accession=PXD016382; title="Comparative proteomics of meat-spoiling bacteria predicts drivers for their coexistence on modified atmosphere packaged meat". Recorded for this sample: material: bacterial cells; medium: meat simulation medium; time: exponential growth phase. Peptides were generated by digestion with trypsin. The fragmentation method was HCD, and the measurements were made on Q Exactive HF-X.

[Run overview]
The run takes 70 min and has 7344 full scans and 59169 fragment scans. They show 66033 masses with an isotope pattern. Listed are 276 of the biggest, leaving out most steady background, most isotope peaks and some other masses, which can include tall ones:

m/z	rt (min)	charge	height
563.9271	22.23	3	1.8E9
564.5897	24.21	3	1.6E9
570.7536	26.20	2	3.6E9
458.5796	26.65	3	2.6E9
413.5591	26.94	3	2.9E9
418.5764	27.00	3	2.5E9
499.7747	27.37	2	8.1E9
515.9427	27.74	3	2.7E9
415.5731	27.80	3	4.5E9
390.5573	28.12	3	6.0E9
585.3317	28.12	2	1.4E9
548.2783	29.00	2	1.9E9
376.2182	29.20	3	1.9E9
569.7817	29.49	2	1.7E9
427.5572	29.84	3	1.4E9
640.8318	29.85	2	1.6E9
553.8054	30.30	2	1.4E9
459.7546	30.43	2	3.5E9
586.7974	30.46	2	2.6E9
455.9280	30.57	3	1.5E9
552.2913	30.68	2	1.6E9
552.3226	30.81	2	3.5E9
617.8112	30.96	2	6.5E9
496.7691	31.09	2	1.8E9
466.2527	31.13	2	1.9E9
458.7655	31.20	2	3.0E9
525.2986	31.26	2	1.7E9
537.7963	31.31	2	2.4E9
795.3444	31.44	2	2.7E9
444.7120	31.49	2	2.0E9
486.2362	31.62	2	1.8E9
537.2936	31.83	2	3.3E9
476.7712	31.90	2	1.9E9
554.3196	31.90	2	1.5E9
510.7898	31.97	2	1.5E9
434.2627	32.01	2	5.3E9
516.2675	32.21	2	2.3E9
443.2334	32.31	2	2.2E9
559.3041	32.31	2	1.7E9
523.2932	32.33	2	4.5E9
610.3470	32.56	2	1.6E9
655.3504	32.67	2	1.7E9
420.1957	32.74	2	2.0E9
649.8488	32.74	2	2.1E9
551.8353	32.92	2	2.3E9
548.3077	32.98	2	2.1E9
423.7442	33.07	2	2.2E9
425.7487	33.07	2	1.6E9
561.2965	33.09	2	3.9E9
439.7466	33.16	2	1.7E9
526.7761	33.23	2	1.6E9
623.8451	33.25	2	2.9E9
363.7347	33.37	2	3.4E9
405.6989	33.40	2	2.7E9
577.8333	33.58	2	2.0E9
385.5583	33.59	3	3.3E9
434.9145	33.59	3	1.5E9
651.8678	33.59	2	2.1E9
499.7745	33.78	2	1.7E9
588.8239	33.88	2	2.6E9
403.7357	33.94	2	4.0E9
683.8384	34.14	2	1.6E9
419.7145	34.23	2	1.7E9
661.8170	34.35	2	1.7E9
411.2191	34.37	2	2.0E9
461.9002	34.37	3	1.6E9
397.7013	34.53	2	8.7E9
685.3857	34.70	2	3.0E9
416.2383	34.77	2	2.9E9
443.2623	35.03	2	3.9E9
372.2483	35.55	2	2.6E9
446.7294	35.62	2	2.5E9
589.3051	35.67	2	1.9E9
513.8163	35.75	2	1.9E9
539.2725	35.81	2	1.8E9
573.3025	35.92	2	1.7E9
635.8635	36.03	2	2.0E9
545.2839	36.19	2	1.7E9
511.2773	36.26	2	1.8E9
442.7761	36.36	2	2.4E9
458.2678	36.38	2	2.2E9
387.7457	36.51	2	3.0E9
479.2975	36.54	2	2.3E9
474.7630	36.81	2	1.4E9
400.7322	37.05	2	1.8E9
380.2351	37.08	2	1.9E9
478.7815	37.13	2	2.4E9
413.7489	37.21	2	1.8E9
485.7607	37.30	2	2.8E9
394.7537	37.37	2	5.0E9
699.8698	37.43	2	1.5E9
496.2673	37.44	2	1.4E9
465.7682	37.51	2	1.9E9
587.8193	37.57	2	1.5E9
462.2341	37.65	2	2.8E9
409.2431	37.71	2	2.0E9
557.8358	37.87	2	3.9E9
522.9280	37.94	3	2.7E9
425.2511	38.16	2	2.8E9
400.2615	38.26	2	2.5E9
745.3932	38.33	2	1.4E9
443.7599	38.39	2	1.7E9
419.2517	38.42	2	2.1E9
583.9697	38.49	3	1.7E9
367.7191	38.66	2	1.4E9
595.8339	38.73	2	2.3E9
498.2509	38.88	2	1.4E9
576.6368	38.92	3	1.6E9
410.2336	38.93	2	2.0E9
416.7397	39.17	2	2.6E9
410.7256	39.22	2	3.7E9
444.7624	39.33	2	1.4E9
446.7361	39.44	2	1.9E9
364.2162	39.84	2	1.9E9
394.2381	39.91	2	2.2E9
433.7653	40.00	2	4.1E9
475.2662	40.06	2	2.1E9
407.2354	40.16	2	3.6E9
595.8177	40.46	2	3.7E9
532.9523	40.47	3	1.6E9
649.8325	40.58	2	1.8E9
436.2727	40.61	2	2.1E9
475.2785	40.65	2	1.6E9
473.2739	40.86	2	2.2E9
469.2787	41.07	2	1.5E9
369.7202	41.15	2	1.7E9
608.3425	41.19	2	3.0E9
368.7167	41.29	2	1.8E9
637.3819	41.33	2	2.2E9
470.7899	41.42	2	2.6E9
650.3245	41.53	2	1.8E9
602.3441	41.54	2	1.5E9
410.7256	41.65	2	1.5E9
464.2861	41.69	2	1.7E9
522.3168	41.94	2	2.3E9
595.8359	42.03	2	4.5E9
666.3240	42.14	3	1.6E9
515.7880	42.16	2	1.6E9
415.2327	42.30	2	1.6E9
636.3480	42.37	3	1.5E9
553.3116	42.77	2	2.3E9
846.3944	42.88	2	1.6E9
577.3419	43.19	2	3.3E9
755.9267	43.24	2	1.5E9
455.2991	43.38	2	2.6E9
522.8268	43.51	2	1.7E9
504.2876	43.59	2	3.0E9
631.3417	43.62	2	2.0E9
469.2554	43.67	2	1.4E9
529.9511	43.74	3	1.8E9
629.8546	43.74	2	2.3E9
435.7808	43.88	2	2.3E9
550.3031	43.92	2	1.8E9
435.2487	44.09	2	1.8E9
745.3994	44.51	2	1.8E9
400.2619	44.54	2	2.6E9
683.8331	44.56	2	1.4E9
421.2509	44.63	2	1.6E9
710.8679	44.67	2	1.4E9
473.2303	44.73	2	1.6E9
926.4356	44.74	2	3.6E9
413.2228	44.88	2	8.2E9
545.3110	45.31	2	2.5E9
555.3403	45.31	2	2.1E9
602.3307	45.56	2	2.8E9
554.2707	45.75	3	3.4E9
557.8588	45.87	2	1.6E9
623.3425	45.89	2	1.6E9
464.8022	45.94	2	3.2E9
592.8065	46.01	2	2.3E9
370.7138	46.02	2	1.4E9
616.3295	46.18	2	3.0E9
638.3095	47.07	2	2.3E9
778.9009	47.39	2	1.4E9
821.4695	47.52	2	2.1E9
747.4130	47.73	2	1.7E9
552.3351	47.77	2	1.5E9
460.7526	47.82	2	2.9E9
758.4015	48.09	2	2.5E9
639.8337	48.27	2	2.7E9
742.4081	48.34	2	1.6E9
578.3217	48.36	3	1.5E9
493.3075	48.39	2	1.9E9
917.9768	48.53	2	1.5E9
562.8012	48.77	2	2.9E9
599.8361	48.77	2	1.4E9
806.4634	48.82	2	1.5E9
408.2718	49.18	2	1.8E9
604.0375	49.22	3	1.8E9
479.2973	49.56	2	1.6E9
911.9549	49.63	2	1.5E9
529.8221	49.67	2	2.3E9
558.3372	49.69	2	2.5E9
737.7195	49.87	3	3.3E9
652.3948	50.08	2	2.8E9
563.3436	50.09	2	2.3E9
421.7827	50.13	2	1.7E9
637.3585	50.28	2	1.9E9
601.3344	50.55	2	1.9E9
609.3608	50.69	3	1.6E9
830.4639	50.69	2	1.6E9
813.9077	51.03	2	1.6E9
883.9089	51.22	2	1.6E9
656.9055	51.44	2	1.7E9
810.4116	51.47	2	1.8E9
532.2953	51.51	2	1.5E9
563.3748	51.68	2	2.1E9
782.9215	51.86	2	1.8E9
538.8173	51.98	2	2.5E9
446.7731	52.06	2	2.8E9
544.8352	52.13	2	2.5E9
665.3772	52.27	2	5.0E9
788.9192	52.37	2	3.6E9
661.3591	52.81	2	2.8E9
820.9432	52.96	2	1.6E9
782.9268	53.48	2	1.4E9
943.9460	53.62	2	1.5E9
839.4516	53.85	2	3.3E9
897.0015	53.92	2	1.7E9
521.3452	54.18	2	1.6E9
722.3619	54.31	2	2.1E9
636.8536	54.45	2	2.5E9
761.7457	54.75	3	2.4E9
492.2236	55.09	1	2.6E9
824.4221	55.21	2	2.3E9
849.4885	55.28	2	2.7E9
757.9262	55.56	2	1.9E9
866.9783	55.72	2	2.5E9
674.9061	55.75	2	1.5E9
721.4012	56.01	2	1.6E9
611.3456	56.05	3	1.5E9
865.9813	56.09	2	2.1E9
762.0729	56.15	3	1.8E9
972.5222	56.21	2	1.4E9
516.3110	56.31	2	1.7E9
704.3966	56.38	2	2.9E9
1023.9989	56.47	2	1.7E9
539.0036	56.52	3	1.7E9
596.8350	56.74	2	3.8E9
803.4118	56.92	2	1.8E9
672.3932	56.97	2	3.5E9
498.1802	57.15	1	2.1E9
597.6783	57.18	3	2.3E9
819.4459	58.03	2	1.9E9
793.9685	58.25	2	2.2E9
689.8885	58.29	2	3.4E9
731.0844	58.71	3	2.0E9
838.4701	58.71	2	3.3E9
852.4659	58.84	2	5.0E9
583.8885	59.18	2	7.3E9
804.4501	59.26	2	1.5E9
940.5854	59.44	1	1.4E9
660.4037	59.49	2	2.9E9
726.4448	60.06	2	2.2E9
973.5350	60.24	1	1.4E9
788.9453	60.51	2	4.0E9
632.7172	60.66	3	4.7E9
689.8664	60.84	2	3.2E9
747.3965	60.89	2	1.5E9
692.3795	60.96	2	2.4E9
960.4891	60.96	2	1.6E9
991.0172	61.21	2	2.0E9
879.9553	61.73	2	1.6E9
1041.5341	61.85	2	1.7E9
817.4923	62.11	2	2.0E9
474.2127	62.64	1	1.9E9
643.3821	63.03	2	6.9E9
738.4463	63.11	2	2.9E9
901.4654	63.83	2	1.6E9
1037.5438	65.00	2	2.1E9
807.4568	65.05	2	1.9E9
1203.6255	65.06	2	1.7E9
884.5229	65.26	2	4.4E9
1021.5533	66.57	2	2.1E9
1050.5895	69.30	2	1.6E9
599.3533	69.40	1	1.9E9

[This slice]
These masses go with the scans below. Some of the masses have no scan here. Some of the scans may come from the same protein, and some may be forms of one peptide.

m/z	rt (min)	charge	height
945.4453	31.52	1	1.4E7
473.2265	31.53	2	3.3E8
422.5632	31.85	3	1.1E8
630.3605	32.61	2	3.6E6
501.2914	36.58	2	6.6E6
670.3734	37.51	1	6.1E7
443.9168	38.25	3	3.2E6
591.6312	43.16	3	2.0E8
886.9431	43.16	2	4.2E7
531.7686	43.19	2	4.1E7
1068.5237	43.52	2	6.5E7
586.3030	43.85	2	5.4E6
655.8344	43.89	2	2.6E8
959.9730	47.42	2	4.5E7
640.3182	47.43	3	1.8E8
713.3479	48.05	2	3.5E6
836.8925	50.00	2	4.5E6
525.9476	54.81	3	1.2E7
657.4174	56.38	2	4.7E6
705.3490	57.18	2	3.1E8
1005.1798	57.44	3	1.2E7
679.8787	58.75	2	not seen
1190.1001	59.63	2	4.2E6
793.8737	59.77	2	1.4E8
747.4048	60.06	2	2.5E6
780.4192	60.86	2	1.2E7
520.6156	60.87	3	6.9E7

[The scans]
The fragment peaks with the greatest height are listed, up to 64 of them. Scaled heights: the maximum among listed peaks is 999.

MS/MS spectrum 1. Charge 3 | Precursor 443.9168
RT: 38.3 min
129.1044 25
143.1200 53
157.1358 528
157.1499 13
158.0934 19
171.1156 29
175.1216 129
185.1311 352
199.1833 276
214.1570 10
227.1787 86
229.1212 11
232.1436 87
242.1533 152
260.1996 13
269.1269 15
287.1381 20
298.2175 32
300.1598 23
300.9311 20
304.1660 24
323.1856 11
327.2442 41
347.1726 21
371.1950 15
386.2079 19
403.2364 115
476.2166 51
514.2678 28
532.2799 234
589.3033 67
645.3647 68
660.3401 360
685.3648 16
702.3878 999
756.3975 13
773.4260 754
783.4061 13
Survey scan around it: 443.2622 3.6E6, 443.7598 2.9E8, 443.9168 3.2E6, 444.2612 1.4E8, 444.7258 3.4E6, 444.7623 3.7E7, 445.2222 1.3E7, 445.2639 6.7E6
Peak labels: no ion series assigned
Proposed peptide: no reliable match

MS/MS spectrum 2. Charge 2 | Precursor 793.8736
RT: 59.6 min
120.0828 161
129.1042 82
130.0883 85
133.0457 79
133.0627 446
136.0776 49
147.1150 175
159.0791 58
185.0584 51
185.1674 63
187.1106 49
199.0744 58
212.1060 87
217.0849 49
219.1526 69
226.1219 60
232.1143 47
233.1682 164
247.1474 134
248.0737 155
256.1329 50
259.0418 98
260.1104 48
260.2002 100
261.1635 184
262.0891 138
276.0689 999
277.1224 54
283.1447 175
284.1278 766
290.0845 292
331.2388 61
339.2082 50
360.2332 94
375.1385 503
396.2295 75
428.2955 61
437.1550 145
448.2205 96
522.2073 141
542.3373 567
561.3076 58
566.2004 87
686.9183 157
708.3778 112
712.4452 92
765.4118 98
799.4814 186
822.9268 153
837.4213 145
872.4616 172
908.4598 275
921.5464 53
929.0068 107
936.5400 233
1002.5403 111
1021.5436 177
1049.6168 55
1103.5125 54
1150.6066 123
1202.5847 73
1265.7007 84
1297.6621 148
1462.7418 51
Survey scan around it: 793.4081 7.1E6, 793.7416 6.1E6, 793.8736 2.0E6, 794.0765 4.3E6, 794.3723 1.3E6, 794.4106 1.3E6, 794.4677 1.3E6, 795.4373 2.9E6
Peak labels:
- y4, 448.2205
- y5, 561.3076
- y6, 708.3778
- y7, 837.4213
- y8, 908.4598
- y9, 1021.5436
- y11, 1297.6621
- b2, 290.0845
- b3, 437.1550
- b4, 566.2004
- a1, 133.0457
- a2, 262.0891
- F immonium, 120.0828
Proposed peptide: C(+57.02)EFELAEFISGER
How sure: 99%
Further peaks fit a co-eluting peptide: DC(+57.02)VFLVDTYDTLHSGIPNAIK/3 at m/z 793.41, with y1 147.1150, y2 260.2002, b2 276.0689, y3 331.2388, b3 375.1385, b4 522.2073, y5 542.3373, y7 712.4452, y8 799.4814, y9 936.5400, y12 1265.7007

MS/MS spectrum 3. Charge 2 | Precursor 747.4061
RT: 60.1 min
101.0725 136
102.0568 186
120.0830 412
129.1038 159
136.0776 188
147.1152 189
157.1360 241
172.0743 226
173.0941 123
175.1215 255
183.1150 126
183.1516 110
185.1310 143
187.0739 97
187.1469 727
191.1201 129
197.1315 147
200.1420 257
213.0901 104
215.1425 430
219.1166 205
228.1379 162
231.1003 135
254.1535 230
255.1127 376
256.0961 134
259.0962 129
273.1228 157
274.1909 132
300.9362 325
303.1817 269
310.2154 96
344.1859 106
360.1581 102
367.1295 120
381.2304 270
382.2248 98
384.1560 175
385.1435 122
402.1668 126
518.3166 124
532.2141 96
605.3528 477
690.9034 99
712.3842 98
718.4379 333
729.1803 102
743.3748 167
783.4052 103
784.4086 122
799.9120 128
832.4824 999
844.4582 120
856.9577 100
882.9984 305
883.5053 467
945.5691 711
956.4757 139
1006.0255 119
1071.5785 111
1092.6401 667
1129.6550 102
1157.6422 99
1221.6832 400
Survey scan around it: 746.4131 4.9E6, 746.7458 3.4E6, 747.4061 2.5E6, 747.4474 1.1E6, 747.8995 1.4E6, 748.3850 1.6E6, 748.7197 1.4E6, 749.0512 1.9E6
Peak labels:
- y1, 175.1215
- y2, 274.1909
- y4, 518.3166
- y5, 605.3528
- y6, 718.4379
- y7, 832.4824
- y8, 945.5691
- y9, 1092.6401
- y10, 1221.6832
- b2, 172.0743
- b3, 273.1228
- b4, 402.1668
- b3-18, 255.1127
- b3-17, 256.0961
- b4-18, 384.1560
- b4-17, 385.1435
- b5-17, 532.2141
- internal IN-28, 200.1420
- internal TE-18, 213.0901
- internal IN, 228.1379
- internal TE, 231.1003
- E immonium, 102.0568
- F immonium, 120.0830
Proposed peptide: NGTEFINLSMIVR
How sure: 99%

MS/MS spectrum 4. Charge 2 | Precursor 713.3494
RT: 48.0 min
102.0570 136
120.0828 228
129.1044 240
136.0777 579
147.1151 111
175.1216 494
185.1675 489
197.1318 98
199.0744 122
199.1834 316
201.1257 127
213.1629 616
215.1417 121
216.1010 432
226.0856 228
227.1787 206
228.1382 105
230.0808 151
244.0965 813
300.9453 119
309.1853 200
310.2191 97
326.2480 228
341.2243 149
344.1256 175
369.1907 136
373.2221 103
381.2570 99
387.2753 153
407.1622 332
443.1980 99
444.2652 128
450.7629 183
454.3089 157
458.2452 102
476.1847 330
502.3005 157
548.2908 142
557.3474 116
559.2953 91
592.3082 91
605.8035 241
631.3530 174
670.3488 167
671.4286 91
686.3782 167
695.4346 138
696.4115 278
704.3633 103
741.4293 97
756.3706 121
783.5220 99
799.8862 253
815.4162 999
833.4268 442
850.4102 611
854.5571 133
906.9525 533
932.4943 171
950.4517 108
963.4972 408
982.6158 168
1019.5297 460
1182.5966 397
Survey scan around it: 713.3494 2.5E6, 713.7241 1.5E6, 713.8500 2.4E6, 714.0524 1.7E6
Peak labels:
- y1, 175.1216
- y3, 387.2753
- y4, 502.3005
- y5, 631.3530
- y6, 833.4268
- y7, 932.4943
- y8, 1019.5297
- y9, 1182.5966
- b2, 244.0965
- b3, 407.1622
- y6-18, 815.4162
- b2-18, 226.0856
- b4-18, 476.1847
- a2, 216.1010
- internal LV-28, 185.1675
- internal LV, 213.1629
- E immonium, 102.0570
- Y immonium, 136.0777
Proposed peptide: NEYSVW(+15.99)EDLVR
How sure: 90%

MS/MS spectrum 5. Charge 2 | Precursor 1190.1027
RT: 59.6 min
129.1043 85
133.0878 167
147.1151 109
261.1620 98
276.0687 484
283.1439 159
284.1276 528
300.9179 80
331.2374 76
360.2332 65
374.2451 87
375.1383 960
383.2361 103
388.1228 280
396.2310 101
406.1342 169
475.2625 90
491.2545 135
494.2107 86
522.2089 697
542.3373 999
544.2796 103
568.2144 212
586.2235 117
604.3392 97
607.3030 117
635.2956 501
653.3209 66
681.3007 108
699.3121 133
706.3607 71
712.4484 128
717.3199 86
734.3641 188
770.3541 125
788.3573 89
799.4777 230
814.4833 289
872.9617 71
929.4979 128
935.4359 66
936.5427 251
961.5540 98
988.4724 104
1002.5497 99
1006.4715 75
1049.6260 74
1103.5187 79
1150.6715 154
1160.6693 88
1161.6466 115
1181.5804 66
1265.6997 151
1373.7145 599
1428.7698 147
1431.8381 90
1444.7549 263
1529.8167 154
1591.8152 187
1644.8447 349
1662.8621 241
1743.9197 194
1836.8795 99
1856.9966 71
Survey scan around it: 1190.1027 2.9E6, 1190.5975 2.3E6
Peak labels:
- y1, 147.1151
- y4, 491.2545
- y5, 604.3392
- y7, 814.4833
- y8, 961.5540
- y12, 1373.7145
- y13, 1444.7549
- y14, 1591.8152
- y15, 1662.8621
- b3, 406.1342
- b6, 717.3199
- b7, 788.3573
- b8, 935.4359
- b9, 1006.4715
- b10, 1103.5187
- y1-18, 129.1043
- y15-18, 1644.8447
- b3-18, 388.1228
- b5-18, 586.2235
- b6-64, 653.3209
- b6-18, 699.3121
- b7-18, 770.3541
- p-17^2, 1181.5804
- internal APD, 284.1276
- internal PTIA, 383.2361
Proposed peptide: EEM(+15.99)PTIAFAPDAEFPIINTEK
How sure: 90%
Further peaks fit a co-eluting peptide: DC(+57.02)VFLVDTYDTLHSGIPNAIK/2 at m/z 1189.61, with b2 276.0687, y3 331.2374, b3 375.1383, b4 522.2089, y5 542.3373, b5 635.2956, y7 712.4484, b6 734.3641, y8 799.4777, y9 936.5427, y10 1049.6260, y11 1150.6715, y12 1265.6997, y13 1428.7698, y14 1529.8167, y16 1743.9197, b16 1836.8795, y17 1856.9966

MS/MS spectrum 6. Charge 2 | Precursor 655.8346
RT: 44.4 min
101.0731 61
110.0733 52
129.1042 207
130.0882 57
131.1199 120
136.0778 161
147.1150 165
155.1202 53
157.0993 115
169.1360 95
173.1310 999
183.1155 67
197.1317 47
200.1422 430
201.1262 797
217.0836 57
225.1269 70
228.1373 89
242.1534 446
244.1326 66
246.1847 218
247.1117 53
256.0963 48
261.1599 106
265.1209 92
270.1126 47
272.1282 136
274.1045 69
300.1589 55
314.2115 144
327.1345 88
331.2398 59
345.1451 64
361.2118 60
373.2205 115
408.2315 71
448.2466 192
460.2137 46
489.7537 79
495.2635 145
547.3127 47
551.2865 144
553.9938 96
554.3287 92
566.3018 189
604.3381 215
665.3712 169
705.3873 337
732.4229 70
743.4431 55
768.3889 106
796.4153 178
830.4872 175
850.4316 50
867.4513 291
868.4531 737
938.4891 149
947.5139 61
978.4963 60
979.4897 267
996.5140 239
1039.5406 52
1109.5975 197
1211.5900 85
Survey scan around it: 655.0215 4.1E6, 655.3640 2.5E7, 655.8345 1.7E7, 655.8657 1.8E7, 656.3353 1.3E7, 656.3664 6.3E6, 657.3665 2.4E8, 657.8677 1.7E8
Peak labels:
- y1, 147.1150
- y2, 261.1599
- y3, 408.2315
- y4, 495.2635
- y5, 566.3018
- y6, 665.3712
- y7, 796.4153
- y8, 867.4513
- y9, 938.4891
- y10, 1039.5406
- y12, 1211.5900
- b2, 157.0993
- b3, 272.1282
- y1-17, 130.0882
- y8-17, 850.4316
- a2, 129.1042
- a3, 244.1326
- internal GDTA, 345.1451
Proposed peptide: VGDTAAMVASFNK
How sure: 99%

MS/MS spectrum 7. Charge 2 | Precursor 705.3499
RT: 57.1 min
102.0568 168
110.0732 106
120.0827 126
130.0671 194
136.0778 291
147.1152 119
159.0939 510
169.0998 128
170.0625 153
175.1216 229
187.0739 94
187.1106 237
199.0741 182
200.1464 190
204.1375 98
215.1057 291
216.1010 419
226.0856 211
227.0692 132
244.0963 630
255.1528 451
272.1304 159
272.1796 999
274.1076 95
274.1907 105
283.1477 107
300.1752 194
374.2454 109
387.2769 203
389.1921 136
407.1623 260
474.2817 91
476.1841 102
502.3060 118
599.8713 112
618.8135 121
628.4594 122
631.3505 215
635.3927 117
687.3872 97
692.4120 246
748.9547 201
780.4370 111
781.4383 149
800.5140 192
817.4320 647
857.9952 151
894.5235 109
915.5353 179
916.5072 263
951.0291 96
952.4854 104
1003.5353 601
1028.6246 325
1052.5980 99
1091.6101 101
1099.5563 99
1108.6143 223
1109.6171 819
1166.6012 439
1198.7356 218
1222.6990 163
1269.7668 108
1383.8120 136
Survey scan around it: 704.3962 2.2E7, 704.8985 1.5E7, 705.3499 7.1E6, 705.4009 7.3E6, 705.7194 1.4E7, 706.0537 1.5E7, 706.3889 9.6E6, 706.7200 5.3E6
Against scan 4, the neutral mass is about 16.00 Da lighter. Shared peaks include scan 4's b2, b3, y1, y3, y4 and y5. Shifted by that mass: that scan's y6 to 817.4320, y7 to 916.5072, y8 to 1003.5353, y9 to 1166.6012.
Peak labels:
- y1, 175.1216
- y2, 274.1907
- y3, 387.2769
- y4, 502.3060
- y5, 631.3505
- y6, 817.4320
- y7, 916.5072
- y8, 1003.5353
- y9, 1166.6012
- b2, 244.0963
- b3, 407.1623
- b2-18, 226.0856
- b2-17, 227.0692
- b4-18, 476.1841
- a2, 216.1010
- E immonium, 102.0568
- Y immonium, 136.0778
- W immonium, 159.0939
Proposed peptide: NEYSVWEDLVR
How sure: 99%
Further peaks fit a co-eluting peptide: VDGESMINAGILDGDKLIVR/3 at m/z 705.72, with b2 215.1057, b3 272.1304, y5 628.4594, y7 800.5140, y8 915.5353, y9 1028.6246, y11 1198.7356, y12 1269.7668, y13 1383.8120

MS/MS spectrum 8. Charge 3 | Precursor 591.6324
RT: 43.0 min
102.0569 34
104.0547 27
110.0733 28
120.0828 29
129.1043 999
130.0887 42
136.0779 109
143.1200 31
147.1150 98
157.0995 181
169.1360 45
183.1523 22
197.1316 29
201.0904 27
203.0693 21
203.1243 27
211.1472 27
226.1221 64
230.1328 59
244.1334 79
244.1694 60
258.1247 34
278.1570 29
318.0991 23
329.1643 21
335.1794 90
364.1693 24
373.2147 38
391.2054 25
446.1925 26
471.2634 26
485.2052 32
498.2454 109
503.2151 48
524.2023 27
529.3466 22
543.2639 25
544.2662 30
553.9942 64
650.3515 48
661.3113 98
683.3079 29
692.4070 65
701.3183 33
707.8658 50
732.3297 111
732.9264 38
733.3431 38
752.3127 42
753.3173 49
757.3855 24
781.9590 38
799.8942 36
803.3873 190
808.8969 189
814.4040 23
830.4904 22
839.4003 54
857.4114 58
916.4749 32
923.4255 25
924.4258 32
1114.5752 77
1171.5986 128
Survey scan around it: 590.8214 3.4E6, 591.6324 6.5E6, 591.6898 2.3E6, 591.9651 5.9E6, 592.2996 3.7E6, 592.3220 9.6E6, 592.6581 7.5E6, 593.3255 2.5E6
Peak labels:
- y1, 147.1150
- y2, 278.1570
- y3, 335.1794
- y4, 498.2454
- y5, 661.3113
- y7, 803.3873
- y8, 916.4749
- y10, 1114.5752
- y11, 1171.5986
- y12^2, 650.3515
- y13^2, 707.8658
- y15^2, 808.8969
- b2, 157.0995
- b3, 244.1334
- b9, 857.4114
- y1-17, 130.0887
- y15-18^2, 799.8942
- b3-18, 226.1221
- b9-18, 839.4003
- a2, 129.1043
- internal SD, 203.0693
- internal SDD, 318.0991
- internal SDDK, 446.1925
- M immonium, 104.0547
- Y immonium, 136.0779
Proposed peptide: GVSDDKGPTIAAYYGMK
How sure: 99%

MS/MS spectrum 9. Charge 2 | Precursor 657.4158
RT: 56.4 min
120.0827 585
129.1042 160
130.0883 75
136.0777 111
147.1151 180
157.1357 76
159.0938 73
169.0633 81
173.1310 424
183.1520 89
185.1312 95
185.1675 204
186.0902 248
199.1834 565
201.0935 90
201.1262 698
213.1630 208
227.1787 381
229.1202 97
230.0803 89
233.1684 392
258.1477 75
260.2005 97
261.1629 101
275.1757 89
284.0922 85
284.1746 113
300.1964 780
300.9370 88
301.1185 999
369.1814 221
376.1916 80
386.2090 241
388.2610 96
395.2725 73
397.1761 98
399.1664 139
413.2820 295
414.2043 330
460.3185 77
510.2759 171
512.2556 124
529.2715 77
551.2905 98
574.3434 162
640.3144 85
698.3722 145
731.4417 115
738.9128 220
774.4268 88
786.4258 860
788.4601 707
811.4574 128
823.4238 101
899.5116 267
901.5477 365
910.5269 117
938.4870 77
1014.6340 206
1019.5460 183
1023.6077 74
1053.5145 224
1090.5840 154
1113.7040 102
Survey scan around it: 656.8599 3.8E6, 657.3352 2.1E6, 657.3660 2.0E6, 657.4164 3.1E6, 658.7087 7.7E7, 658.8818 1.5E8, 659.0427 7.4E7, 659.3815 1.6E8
Peak labels:
- y1, 147.1151
- y2, 260.2005
- y4, 460.3185
- y7, 731.4417
- y8, 788.4601
- y9, 901.5477
- y10, 1014.6340
- y11, 1113.7040
- b2, 201.1262
- b3, 300.1964
- b4, 413.2820
- y1-18, 129.1042
- y1-17, 130.0883
- b4-18, 395.2725
- a2, 173.1310
Proposed peptide: SIVLIGGVDTVIK
How sure: 99%
Further peaks fit a co-eluting peptide: ANDIIPDWLQK/2 at m/z 656.86, with b2 186.0902, y2 275.1757, b3 301.1185, y3 388.2610, b4 414.2043, y4 574.3434, y6 786.4258, y7 899.5116

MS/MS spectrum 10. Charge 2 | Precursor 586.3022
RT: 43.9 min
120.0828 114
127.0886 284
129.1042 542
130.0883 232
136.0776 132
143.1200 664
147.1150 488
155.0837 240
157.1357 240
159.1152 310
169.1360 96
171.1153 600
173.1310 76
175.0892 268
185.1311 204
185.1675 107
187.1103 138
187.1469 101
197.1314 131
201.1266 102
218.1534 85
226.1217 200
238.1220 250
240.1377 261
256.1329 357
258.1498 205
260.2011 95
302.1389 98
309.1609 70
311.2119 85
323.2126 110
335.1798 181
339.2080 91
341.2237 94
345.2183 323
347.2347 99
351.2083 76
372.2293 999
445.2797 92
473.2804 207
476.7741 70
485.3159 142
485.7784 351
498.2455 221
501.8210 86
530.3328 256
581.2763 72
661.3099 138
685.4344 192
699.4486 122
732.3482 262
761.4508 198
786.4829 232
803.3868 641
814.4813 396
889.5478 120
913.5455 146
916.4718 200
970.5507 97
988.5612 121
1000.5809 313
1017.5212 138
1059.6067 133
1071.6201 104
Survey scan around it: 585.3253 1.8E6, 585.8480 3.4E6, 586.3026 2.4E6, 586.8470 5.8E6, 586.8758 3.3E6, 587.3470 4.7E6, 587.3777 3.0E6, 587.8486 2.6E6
Relative to scan 8, the neutral mass is about 601.29 Da lighter. The peaks in common include that scan's y1, y3, y4, y5, y7 and y8. Shifted by that mass: scan 8's b9 to 256.1329 (b3 here).
Peak labels:
- y1, 147.1150
- y3, 335.1798
- y4, 498.2455
- y5, 661.3099
- y6, 732.3482
- y7, 803.3868
- y8, 916.4718
- y9, 1017.5212
- b2, 155.0837
- b3, 256.1329
- y1-18, 129.1042
- y1-17, 130.0883
- b3-18, 238.1220
- b4-18, 351.2083
- a2, 127.0886
- Y immonium, 136.0776
Proposed peptide: GPTIAAYYGMK
How sure: 99%
Further peaks fit a co-eluting peptide: VASVDLTLPQK/2 at m/z 585.85, with b2 171.1153, b3 258.1498, y3 372.2293, y4 485.3159, y6 699.4486, y7 814.4813, y8 913.5455, y9 1000.5809, y10 1071.6201

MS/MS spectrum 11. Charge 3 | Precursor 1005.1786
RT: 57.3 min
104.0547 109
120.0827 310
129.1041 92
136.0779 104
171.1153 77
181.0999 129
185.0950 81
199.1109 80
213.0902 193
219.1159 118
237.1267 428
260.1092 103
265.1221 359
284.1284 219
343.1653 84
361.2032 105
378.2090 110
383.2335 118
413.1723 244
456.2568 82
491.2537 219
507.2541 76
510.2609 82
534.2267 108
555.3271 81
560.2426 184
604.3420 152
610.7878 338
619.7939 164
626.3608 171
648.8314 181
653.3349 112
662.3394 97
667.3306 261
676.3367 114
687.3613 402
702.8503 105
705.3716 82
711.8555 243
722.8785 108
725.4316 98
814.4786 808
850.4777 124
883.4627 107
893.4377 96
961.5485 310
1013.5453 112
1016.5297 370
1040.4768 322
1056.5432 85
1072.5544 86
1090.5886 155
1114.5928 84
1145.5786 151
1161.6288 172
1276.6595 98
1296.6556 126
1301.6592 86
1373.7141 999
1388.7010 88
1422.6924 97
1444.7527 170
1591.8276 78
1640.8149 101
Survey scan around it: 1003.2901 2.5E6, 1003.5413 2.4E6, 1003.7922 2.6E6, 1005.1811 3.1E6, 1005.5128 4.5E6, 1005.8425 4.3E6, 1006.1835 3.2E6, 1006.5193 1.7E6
Against scan 5, this peptide measures about 634.32 Da heavier. Recurring here: that scan's y4, y5, y7, y8, y12, y13 and y14. Shifted by that mass: scan 5's b3 to 1040.4768 (b8 here), b7 to 1422.6924 (b12 here), b9 to 1640.8149 (b14 here).
Peak labels:
- y4, 491.2537
- y5, 604.3420
- y7, 814.4786
- y8, 961.5485
- y9, 1090.5886
- y10, 1161.6288
- y11, 1276.6595
- y12, 1373.7141
- y12^2, 687.3613
- y13, 1444.7527
- y13^2, 722.8785
- y14, 1591.8276
- b2, 265.1221
- b3, 378.2090
- b4, 507.2541
- b7, 893.4377
- b8, 1040.4768
- b10^2, 619.7939
- b11^2, 676.3367
- b12, 1422.6924
- b12^2, 711.8555
- b14, 1640.8149
- y1-18, 129.1041
- b10-18^2, 610.7878
- b11-18^2, 667.3306
- b12-18^2, 702.8503
- a2, 237.1267
- internal PT-28, 171.1153
- internal PT-18, 181.0999
- internal PD-28, 185.0950
- internal PT, 199.1109
- internal PD, 213.0902
- internal AF, 219.1159
- internal APD, 284.1284
- internal PTIA, 383.2335
- internal PDAE, 413.1723
- internal KEEM(+15.99), 534.2267
- internal PDAEF, 560.2426
- M immonium, 104.0547
- F immonium, 120.0827
- Y immonium, 136.0779
Proposed peptide: TYLEKEEM(+15.99)PTIAFAPDAEFPIINTEK
How sure: 99%

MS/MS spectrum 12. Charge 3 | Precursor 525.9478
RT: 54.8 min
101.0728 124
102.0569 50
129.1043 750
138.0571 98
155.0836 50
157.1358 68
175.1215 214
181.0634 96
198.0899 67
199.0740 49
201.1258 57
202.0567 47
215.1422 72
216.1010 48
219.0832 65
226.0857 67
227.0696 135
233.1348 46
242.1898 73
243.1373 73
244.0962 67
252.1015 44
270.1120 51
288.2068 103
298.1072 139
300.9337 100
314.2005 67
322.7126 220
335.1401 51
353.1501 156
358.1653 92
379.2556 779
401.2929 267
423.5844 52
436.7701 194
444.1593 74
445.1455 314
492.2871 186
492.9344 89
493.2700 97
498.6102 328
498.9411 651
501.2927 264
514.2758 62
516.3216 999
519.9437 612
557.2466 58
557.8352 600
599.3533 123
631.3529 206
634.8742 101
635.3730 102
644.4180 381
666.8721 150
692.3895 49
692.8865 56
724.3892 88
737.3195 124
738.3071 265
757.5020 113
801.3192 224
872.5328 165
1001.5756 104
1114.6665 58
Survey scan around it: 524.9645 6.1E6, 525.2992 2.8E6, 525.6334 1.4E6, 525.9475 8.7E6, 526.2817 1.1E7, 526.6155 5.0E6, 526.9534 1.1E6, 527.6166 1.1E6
Peak labels:
- y1, 175.1215
- y2, 288.2068
- y3, 401.2929
- y4, 516.3216
- y5, 644.4180
- y5^2, 322.7126
- y6, 757.5020
- y6^2, 379.2556
- y7, 872.5328
- y7^2, 436.7701
- y8, 1001.5756
- y8^2, 501.2927
- y9, 1114.6665
- y9^2, 557.8352
- y10^2, 631.3529
- y11^2, 666.8721
- y12^2, 724.3892
- b2, 244.0962
- y5-17^2, 314.2005
- y8-18^2, 492.2871
- y10-64^2, 599.3533
- y11-64^2, 634.8742
- y12-64^2, 692.3895
- b2-18, 226.0857
- b2-17, 227.0696
- b3-17, 298.1072
- b4-18, 444.1593
- b4-17, 445.1455
- b5-18, 557.2466
- b7-18, 801.3192
- a1, 101.0728
- a2, 216.1010
- p-18^3, 519.9437
- internal LE-28, 215.1422
- internal AM(+15.99), 219.0832
- internal LK, 242.1898
- internal LE, 243.1373
- internal LED, 358.1653
- E immonium, 102.0569
- y11-64^2 iso1, 635.3730
- y12-64^2 iso1, 692.8865
Proposed peptide: QDAM(+15.99)LEDLKDLLR
How sure: 99%

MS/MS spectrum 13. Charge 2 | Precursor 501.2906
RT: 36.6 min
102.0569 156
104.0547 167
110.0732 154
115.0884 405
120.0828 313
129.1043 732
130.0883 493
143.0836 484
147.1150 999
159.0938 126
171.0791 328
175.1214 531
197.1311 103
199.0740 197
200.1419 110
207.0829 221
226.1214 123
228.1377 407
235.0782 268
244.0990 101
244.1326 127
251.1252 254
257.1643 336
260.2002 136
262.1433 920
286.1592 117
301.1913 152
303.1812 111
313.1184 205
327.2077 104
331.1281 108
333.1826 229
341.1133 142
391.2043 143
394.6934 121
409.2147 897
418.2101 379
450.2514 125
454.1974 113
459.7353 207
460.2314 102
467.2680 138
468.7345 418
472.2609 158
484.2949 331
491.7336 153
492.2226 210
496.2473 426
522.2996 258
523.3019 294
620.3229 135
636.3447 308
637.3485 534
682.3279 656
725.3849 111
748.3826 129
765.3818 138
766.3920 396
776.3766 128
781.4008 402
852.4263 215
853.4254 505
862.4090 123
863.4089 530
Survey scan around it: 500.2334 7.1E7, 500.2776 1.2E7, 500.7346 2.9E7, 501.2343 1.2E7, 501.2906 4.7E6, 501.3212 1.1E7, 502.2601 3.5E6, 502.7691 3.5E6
Peak labels:
- y1, 147.1150
- y2, 260.2002
- y1-17, 130.0883
- a2, 251.1252
- M immonium, 104.0547
- H immonium, 110.0732
- F immonium, 120.0828
Proposed peptide: MFQHVVLK
How sure: 85%
Other possibilities: something else (prob. 15%)

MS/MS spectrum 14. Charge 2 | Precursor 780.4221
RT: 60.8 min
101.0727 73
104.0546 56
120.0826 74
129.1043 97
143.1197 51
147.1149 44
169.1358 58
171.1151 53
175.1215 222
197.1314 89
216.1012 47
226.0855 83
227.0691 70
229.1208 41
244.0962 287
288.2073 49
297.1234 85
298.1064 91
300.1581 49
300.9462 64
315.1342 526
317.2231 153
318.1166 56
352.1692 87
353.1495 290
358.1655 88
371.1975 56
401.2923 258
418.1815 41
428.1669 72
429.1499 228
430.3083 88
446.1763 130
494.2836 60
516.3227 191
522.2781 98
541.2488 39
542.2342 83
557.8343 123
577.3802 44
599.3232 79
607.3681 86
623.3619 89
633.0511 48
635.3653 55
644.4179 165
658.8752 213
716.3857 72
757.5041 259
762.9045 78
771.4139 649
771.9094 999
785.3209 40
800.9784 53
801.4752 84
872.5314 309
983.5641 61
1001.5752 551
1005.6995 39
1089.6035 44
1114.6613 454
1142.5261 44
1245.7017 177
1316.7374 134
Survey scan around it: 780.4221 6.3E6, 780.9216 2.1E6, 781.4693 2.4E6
Against scan 12, the neutral mass is about 15.99 Da lighter. The peaks in common include that scan's y3, y4, y5, y6, y7, y8, y9 and y9^2. Shifted by that mass, divided by the ion's charge: scan 12's y10^2 to 623.3619, y11^2 to 658.8752, y12^2 to 716.3857.
Peak labels:
- y1, 175.1215
- y2, 288.2073
- y3, 401.2923
- y4, 516.3227
- y5, 644.4179
- y6, 757.5041
- y7, 872.5314
- y8, 1001.5752
- y9, 1114.6613
- y9^2, 557.8343
- y10, 1245.7017
- y10^2, 623.3619
- y11, 1316.7374
- y11^2, 658.8752
- y12^2, 716.3857
- b2, 244.0962
- b3, 315.1342
- b4, 446.1763
- y8-18, 983.5641
- b2-18, 226.0855
- b2-17, 227.0691
- b3-18, 297.1234
- b3-17, 298.1064
- b4-18, 428.1669
- b4-17, 429.1499
- b5-18, 541.2488
- b5-17, 542.2342
- b7-18, 785.3209
- b10-17, 1142.5261
- a1, 101.0727
- a2, 216.1012
- a4, 418.1815
- p-18^2, 771.4139
- p-17^2, 771.9094
- internal DL, 229.1208
- internal DAM, 318.1166
- internal LED, 358.1655
- M immonium, 104.0546
Proposed peptide: QDAMLEDLKDLLR
How sure: 99%

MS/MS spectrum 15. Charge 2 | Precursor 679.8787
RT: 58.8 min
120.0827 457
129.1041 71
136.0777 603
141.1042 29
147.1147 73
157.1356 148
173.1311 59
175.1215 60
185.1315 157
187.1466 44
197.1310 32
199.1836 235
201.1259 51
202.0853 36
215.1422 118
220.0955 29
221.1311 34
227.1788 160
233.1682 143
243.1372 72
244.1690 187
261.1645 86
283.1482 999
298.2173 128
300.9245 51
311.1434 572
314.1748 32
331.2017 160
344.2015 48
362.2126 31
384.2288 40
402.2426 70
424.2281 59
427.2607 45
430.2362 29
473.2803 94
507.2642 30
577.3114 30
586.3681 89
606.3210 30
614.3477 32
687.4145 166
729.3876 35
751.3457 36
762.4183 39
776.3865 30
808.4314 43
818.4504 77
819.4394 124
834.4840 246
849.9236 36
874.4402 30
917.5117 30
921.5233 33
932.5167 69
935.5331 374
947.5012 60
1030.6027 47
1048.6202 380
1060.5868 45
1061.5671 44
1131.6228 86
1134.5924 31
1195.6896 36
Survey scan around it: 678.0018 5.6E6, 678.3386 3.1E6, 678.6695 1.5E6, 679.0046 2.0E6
Peak labels:
- y1, 147.1147
- y2, 244.1690
- y3, 331.2017
- y4, 402.2426
- y5, 473.2803
- y6, 586.3681
- y7, 687.4145
- y8, 834.4840
- y9, 935.5331
- y10, 1048.6202
- y11, 1195.6896
- b2, 311.1434
- b3, 424.2281
- y1-18, 129.1041
- y3-17, 314.1748
- y4-18, 384.2288
- y10-18, 1030.6027
- b4-18, 507.2642
- a2, 283.1482
- internal LA-28, 157.1356
- internal LA, 185.1315
- internal LT-28, 187.1466
- internal LT-18, 197.1310
- internal LT, 215.1422
- internal FL-28, 233.1682
- internal FL, 261.1645
- internal FLT-18, 344.2015
- internal FLT, 362.2126
- F immonium, 120.0827
- Y immonium, 136.0777
Proposed peptide: YFLTFTLAASPK
How sure: 99%

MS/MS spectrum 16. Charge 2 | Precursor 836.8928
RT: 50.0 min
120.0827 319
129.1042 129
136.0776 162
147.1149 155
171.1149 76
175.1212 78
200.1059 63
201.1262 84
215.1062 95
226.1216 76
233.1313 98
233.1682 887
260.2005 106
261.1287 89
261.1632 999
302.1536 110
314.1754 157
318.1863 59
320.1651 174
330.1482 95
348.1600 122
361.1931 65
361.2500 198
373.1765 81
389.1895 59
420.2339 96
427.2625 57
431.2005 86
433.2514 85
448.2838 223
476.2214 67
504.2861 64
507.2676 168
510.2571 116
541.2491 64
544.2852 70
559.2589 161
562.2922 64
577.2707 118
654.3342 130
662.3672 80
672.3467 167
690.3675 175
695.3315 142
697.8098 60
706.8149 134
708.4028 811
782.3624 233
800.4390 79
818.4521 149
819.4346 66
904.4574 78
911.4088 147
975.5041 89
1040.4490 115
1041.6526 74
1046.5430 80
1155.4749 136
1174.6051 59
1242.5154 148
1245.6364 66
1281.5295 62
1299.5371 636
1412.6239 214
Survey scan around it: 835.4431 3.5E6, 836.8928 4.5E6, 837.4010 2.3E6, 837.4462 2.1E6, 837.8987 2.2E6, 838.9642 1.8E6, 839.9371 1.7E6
Peak labels:
- y1, 147.1149
- y2, 260.2005
- y3, 420.2339
- y4, 507.2676
- y6, 695.3315
- y7, 782.3624
- y8, 911.4088
- y9, 1040.4490
- y10, 1155.4749
- y11, 1242.5154
- y12, 1299.5371
- y13, 1412.6239
- y13^2, 706.8149
- b2, 261.1632
- y1-18, 129.1042
- y12-18, 1281.5295
- y13-18^2, 697.8098
- a2, 233.1682
- internal IG, 171.1149
- internal FIG, 318.1863
- internal IGSD, 373.1765
- F immonium, 120.0827
Proposed peptide: LFIGSDEESGMSC(+57.02)LK
How sure: 99%

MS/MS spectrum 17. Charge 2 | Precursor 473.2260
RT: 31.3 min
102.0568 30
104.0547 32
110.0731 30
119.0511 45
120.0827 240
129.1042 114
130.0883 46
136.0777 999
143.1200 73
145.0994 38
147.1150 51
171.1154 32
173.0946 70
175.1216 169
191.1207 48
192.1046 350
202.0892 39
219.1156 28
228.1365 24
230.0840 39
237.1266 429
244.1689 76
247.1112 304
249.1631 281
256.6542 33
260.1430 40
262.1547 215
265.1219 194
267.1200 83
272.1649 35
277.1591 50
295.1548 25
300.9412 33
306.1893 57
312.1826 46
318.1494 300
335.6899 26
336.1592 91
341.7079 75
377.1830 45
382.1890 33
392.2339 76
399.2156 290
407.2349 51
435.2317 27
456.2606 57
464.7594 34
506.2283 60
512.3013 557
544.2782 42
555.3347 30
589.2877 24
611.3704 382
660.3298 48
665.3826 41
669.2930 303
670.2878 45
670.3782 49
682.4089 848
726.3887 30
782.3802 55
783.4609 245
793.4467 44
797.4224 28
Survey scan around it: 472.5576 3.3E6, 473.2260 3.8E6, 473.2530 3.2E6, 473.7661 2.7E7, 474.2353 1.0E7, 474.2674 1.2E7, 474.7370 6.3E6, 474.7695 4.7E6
Peak labels:
- y1, 175.1216
- y2, 262.1547
- y3, 377.1830
- y4, 506.2283
- y5, 669.2930
- y6, 782.3802
- b2, 277.1591
- a2, 249.1631
- E immonium, 102.0568
- Y immonium, 136.0777
Proposed peptide: YLYEDSR
How sure: 99%

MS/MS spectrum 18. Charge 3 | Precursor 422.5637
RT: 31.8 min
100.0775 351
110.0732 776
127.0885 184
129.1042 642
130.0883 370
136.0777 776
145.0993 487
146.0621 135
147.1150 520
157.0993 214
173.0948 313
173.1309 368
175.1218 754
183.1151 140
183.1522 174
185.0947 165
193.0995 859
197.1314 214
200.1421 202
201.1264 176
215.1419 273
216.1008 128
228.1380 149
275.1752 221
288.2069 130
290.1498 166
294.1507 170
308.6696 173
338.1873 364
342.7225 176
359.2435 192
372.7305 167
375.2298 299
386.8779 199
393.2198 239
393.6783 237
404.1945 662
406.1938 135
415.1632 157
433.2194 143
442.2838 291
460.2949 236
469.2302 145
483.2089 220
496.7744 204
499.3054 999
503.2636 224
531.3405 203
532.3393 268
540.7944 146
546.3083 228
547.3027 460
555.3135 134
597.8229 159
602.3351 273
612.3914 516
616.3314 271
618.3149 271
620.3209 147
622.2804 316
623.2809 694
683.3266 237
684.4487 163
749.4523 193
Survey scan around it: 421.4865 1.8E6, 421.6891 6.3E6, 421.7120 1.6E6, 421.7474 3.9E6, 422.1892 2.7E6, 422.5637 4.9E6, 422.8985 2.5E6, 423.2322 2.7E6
Peak labels:
- y1, 175.1218
- y4, 442.2838
- y5, 499.3054
- y6, 612.3914
- y7, 749.4523
- y7^2, 375.2298
- y9^2, 496.7744
- y10^2, 547.3027
- y11^2, 597.8229
- b2, 173.0948
- b8-17^2, 404.1945
- a2, 145.0993
- H immonium, 110.0732
Proposed peptide: ATTNEHLGPIGR
How sure: 99%

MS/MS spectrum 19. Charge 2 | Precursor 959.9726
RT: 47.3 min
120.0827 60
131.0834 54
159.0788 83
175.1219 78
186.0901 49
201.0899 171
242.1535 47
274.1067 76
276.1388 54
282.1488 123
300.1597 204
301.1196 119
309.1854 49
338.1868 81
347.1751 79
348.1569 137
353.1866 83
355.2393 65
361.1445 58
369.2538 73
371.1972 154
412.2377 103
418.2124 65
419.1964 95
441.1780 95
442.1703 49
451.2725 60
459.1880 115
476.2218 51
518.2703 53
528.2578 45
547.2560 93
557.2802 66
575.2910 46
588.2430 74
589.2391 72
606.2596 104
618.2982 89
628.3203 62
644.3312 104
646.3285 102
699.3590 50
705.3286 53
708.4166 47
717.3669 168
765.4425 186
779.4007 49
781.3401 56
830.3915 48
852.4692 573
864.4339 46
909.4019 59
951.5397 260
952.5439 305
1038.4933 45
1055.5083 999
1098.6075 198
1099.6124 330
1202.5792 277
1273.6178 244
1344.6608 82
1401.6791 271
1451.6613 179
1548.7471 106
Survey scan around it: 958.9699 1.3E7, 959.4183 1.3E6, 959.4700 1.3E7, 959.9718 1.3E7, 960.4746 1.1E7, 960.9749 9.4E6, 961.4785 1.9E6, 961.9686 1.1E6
Peak labels:
- y3, 412.2377
- y5, 644.3312
- y7, 830.3915
- y10, 1055.5083
- y10^2, 528.2578
- y11, 1202.5792
- y12, 1273.6178
- y13, 1344.6608
- y14, 1401.6791
- y15, 1548.7471
- b2, 201.0899
- b3, 300.1597
- b4, 371.1972
- b5, 518.2703
- b6, 575.2910
- b7, 646.3285
- b8, 717.3669
- b9, 864.4339
- b3-18, 282.1488
- b4-18, 353.1866
- b6-18, 557.2802
- b7-18, 628.3203
- b8-18, 699.3590
- internal AVA, 242.1535
- internal AFG, 276.1388
- internal AFGA, 347.1751
- F immonium, 120.0827
Proposed peptide: EAVAFGAAFPGAADTMHQK
How sure: 99%

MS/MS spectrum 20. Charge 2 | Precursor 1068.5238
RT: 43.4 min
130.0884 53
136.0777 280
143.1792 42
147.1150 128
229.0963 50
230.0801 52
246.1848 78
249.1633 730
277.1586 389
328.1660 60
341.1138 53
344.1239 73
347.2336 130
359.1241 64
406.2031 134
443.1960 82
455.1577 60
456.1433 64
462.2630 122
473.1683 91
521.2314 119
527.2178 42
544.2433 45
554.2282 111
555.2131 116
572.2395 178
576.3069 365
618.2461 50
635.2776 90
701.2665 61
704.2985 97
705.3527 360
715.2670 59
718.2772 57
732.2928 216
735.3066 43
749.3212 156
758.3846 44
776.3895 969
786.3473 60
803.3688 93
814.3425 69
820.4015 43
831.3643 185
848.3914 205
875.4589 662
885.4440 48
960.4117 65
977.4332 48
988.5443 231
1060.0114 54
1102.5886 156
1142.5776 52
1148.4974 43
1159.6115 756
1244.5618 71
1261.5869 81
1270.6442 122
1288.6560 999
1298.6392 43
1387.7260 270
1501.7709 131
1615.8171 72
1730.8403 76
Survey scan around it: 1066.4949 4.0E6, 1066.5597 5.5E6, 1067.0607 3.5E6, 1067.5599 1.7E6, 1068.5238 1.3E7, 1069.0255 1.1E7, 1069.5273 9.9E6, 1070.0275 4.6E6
Peak labels:
- y1, 147.1150
- y2, 246.1848
- y3, 347.2336
- y4, 462.2630
- y5, 576.3069
- y6, 705.3527
- y7, 776.3895
- y8, 875.4589
- y9, 988.5443
- y10, 1102.5886
- y11, 1159.6115
- y12, 1288.6560
- y13, 1387.7260
- y14, 1501.7709
- y15, 1615.8171
- y16, 1730.8403
- b2, 277.1586
- b3, 406.2031
- b4, 521.2314
- b5, 635.2776
- b6, 749.3212
- b7, 848.3914
- b8, 977.4332
- b10, 1148.4974
- b11, 1261.5869
- y1-17, 130.0884
- y7-18, 758.3846
- y11-17, 1142.5776
- y12-18, 1270.6442
- b5-17, 618.2461
- b6-17, 732.2928
- b7-17, 831.3643
- b8-17, 960.4117
- b11-17, 1244.5618
- a2, 249.1633
- p-17^2, 1060.0114
- internal NN, 229.0963
- internal DN, 230.0801
- internal NNV, 328.1660
- internal EDN-18, 341.1138
- internal DNN, 344.1239
- internal EDN, 359.1241
- internal DNNV, 443.1960
- internal EDNN, 473.1683
- Y immonium, 136.0777
Proposed peptide: YIEDNNVEGNIVAENDTVK
How sure: 99%

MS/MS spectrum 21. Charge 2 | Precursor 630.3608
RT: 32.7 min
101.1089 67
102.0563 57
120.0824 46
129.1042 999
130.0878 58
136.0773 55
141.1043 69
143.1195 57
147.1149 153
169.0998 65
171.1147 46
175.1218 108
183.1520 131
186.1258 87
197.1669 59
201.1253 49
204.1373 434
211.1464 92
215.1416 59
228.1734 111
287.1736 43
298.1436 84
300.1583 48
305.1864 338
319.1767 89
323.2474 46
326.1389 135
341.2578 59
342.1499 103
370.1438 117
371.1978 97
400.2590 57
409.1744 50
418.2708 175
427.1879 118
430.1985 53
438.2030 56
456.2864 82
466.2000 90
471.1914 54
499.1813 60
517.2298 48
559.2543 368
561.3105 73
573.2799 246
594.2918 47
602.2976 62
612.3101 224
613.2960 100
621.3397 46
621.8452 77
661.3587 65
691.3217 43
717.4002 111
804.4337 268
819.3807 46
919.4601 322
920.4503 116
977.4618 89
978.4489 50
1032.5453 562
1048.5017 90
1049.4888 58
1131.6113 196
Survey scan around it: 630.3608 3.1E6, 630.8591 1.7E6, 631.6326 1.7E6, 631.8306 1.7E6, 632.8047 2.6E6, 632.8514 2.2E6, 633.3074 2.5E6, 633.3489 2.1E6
Peak labels:
- y1, 175.1218
- y3, 319.1767
- y5, 561.3105
- y7, 717.4002
- y8, 804.4337
- y9, 919.4601
- y10, 1032.5453
- y11, 1131.6113
- b2, 228.1734
- b3, 341.2578
- b4, 456.2864
- b2-17, 211.1464
- b3-18, 323.2474
- a1, 101.1089
- p-17^2, 621.8452
- internal IEG, 300.1583
- E immonium, 102.0563
Proposed peptide: KVIDSGVIEGSR
How sure: 99%

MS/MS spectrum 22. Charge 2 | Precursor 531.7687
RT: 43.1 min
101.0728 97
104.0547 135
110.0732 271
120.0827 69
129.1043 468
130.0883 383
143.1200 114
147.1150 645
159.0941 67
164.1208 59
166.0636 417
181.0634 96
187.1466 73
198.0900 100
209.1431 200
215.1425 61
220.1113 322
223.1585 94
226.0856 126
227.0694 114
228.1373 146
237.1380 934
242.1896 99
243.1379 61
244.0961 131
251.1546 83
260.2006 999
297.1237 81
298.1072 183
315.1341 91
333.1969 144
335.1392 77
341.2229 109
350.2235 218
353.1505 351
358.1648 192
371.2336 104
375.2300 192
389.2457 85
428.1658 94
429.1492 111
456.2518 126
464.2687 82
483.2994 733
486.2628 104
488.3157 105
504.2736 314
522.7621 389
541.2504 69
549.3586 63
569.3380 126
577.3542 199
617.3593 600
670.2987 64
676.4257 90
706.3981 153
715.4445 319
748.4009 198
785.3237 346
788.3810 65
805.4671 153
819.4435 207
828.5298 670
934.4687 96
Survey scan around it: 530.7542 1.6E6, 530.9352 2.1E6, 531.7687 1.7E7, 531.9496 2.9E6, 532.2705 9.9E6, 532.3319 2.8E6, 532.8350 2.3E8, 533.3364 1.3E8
Compared with scan 14, the neutral mass is about 497.31 Da lighter. Recurring here: scan 14's b2 and b3. Moved by the same mass: scan 14's y5 to 147.1150 (y1 here), y6 to 260.2006 (y2 here), y7 to 375.2300 (y3 here), y8 to 504.2736 (y4 here), y9 to 617.3593 (y5 here).
Peak labels:
- y1, 147.1150
- y2, 260.2006
- y3, 375.2300
- y4, 504.2736
- y5, 617.3593
- y6, 748.4009
- y7, 819.4435
- y8, 934.4687
- b2, 244.0961
- b3, 315.1341
- y1-18, 129.1043
- y1-17, 130.0883
- y2-18, 242.1896
- y4-18, 486.2628
- b2-18, 226.0856
- b2-17, 227.0694
- b3-18, 297.1237
- b3-17, 298.1072
- b4-18, 428.1658
- b4-17, 429.1492
- b5-18, 541.2504
- b6-18, 670.2987
- b7-18, 785.3237
- a1, 101.0728
- p-18^2, 522.7621
- internal LE-28, 215.1425
- internal LE, 243.1379
- internal LED, 358.1648
- M immonium, 104.0547
Proposed peptide: QDAMLEDLK
How sure: 99%

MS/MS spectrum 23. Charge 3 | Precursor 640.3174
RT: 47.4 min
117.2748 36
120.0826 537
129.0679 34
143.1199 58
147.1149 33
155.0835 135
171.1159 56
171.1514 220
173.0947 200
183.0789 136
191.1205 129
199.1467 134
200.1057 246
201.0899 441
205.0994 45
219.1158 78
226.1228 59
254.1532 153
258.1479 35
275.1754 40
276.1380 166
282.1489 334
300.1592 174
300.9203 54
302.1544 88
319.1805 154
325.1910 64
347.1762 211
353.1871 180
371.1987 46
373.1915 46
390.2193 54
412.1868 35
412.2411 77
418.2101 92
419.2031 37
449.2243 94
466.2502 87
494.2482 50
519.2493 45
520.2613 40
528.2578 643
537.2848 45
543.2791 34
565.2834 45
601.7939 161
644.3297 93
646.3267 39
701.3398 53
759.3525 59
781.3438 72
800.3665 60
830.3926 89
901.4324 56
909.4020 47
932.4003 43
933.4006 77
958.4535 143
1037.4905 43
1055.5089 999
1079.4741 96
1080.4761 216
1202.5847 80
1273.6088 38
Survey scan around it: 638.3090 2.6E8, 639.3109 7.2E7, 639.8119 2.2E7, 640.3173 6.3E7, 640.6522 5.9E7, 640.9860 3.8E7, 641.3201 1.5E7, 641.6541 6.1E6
The same neutral mass as scan 19, at another charge and at about the same time. Recurring here: that scan's b4, b7, y5, y7, y10, y10^2, y11 and y12.
Peak labels:
- y1, 147.1149
- y2, 275.1754
- y4, 543.2791
- y5, 644.3297
- y6, 759.3525
- y7, 830.3926
- y8, 901.4324
- y9, 958.4535
- y10, 1055.5089
- y10^2, 528.2578
- y11, 1202.5847
- y11^2, 601.7939
- y12, 1273.6088
- y14^2, 701.3398
- b2, 201.0899
- b3, 300.1592
- b4, 371.1987
- b7, 646.3267
- y2-17, 258.1479
- y10-18, 1037.4905
- y10-18^2, 519.2493
- b2-18, 183.0789
- b3-18, 282.1489
- b4-18, 353.1871
- a2, 173.0947
- internal GA, 129.0679
- internal AV-28, 143.1199
- internal PG, 155.0835
- internal AV, 171.1159
- internal AF-28, 191.1205
- internal GAA, 200.1057
- internal FG, 205.0994
- internal AF, 219.1158
- internal PGA, 226.1228
- internal AFG, 276.1380
- internal FPG, 302.1544
- internal AFGA, 347.1762
- internal AFPG, 373.1915
- internal PGAAD, 412.1868
- F immonium, 120.0826
Proposed peptide: EAVAFGAAFPGAADTMHQK
How sure: 99%

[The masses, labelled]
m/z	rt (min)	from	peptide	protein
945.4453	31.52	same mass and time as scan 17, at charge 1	YLYEDSR	Dipeptidase PepV (A0A1D2LZC5)
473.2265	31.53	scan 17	YLYEDSR	Dipeptidase PepV (A0A1D2LZC5)
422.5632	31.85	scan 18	ATTNEHLGPIGR	ispF
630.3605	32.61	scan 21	KVIDSGVIEGSR	Glutamate--cysteine ligase (A0A1D2L8S1)
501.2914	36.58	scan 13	MFQHVVLK	Glutamate--cysteine ligase (A0A1D2L8S1)
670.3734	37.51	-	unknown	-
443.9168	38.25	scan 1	unknown	-
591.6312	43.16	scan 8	GVSDDKGPTIAAYYGMK	Dipeptidase PepV (A0A1D2LZC5)
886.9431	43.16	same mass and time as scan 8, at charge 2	GVSDDKGPTIAAYYGMK	Dipeptidase PepV (A0A1D2LZC5)
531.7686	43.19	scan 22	QDAMLEDLK	Dipeptidase PepV (A0A1D2LZC5)
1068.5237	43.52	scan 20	YIEDNNVEGNIVAENDTVK	Dipeptidase PepV (A0A1D2LZC5)
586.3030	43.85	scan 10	GPTIAAYYGMK	Dipeptidase PepV (A0A1D2LZC5)
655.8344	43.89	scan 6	VGDTAAMVASFNK	Dipeptidase PepV (A0A1D2LZC5)
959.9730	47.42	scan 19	EAVAFGAAFPGAADTMHQK	Dipeptidase PepV (A0A1D2LZC5)
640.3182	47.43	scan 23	EAVAFGAAFPGAADTMHQK	Dipeptidase PepV (A0A1D2LZC5)
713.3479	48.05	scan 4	NEYSVW(+15.99)EDLVR	Dipeptidase PepV (A0A1D2LZC5)
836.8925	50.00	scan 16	LFIGSDEESGMSC(+57.02)LK	Dipeptidase PepV (A0A1D2LZC5)
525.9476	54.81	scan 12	QDAM(+15.99)LEDLKDLLR	Dipeptidase PepV (A0A1D2LZC5)
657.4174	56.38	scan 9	SIVLIGGVDTVIK	NAD(P)/FAD-dependent oxidoreductase (A0A1D2KPG2)
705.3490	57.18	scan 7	NEYSVWEDLVR	Dipeptidase PepV (A0A1D2LZC5)
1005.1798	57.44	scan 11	TYLEKEEM(+15.99)PTIAFAPDAEFPIINTEK	Dipeptidase PepV (A0A1D2LZC5)
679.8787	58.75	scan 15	YFLTFTLAASPK	Glutamate--cysteine ligase (A0A1D2L8S1)
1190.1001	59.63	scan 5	EEM(+15.99)PTIAFAPDAEFPIINTEK	Dipeptidase PepV (A0A1D2LZC5)
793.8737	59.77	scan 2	C(+57.02)EFELAEFISGER	Dipeptidase PepV (A0A1D2LZC5)
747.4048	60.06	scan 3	NGTEFINLSMIVR	DUF669 domain-containing protein (A0A291C159)
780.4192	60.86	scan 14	QDAMLEDLKDLLR	Dipeptidase PepV (A0A1D2LZC5)
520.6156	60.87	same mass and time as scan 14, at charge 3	QDAMLEDLKDLLR	Dipeptidase PepV (A0A1D2LZC5)

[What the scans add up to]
- Scans 2, 4, 5, 6, 7, 8, 10, 11, 12, 14, 16, 17, 19, 20, 22 and 23: 13 peptides of Dipeptidase PepV (CNY62_01645, A0A1D2LZC5). These scans cover residues 14-26, 116-132, 147-187, 205-217, 232-263, 309-315 and 425-454 of its 468 residues.
- Scans 13, 15 and 21: 3 peptides of Glutamate--cysteine ligase (CNY62_02680, A0A1D2L8S1). These scans cover residues 1-8, 181-192 and 231-242 of its 395 residues.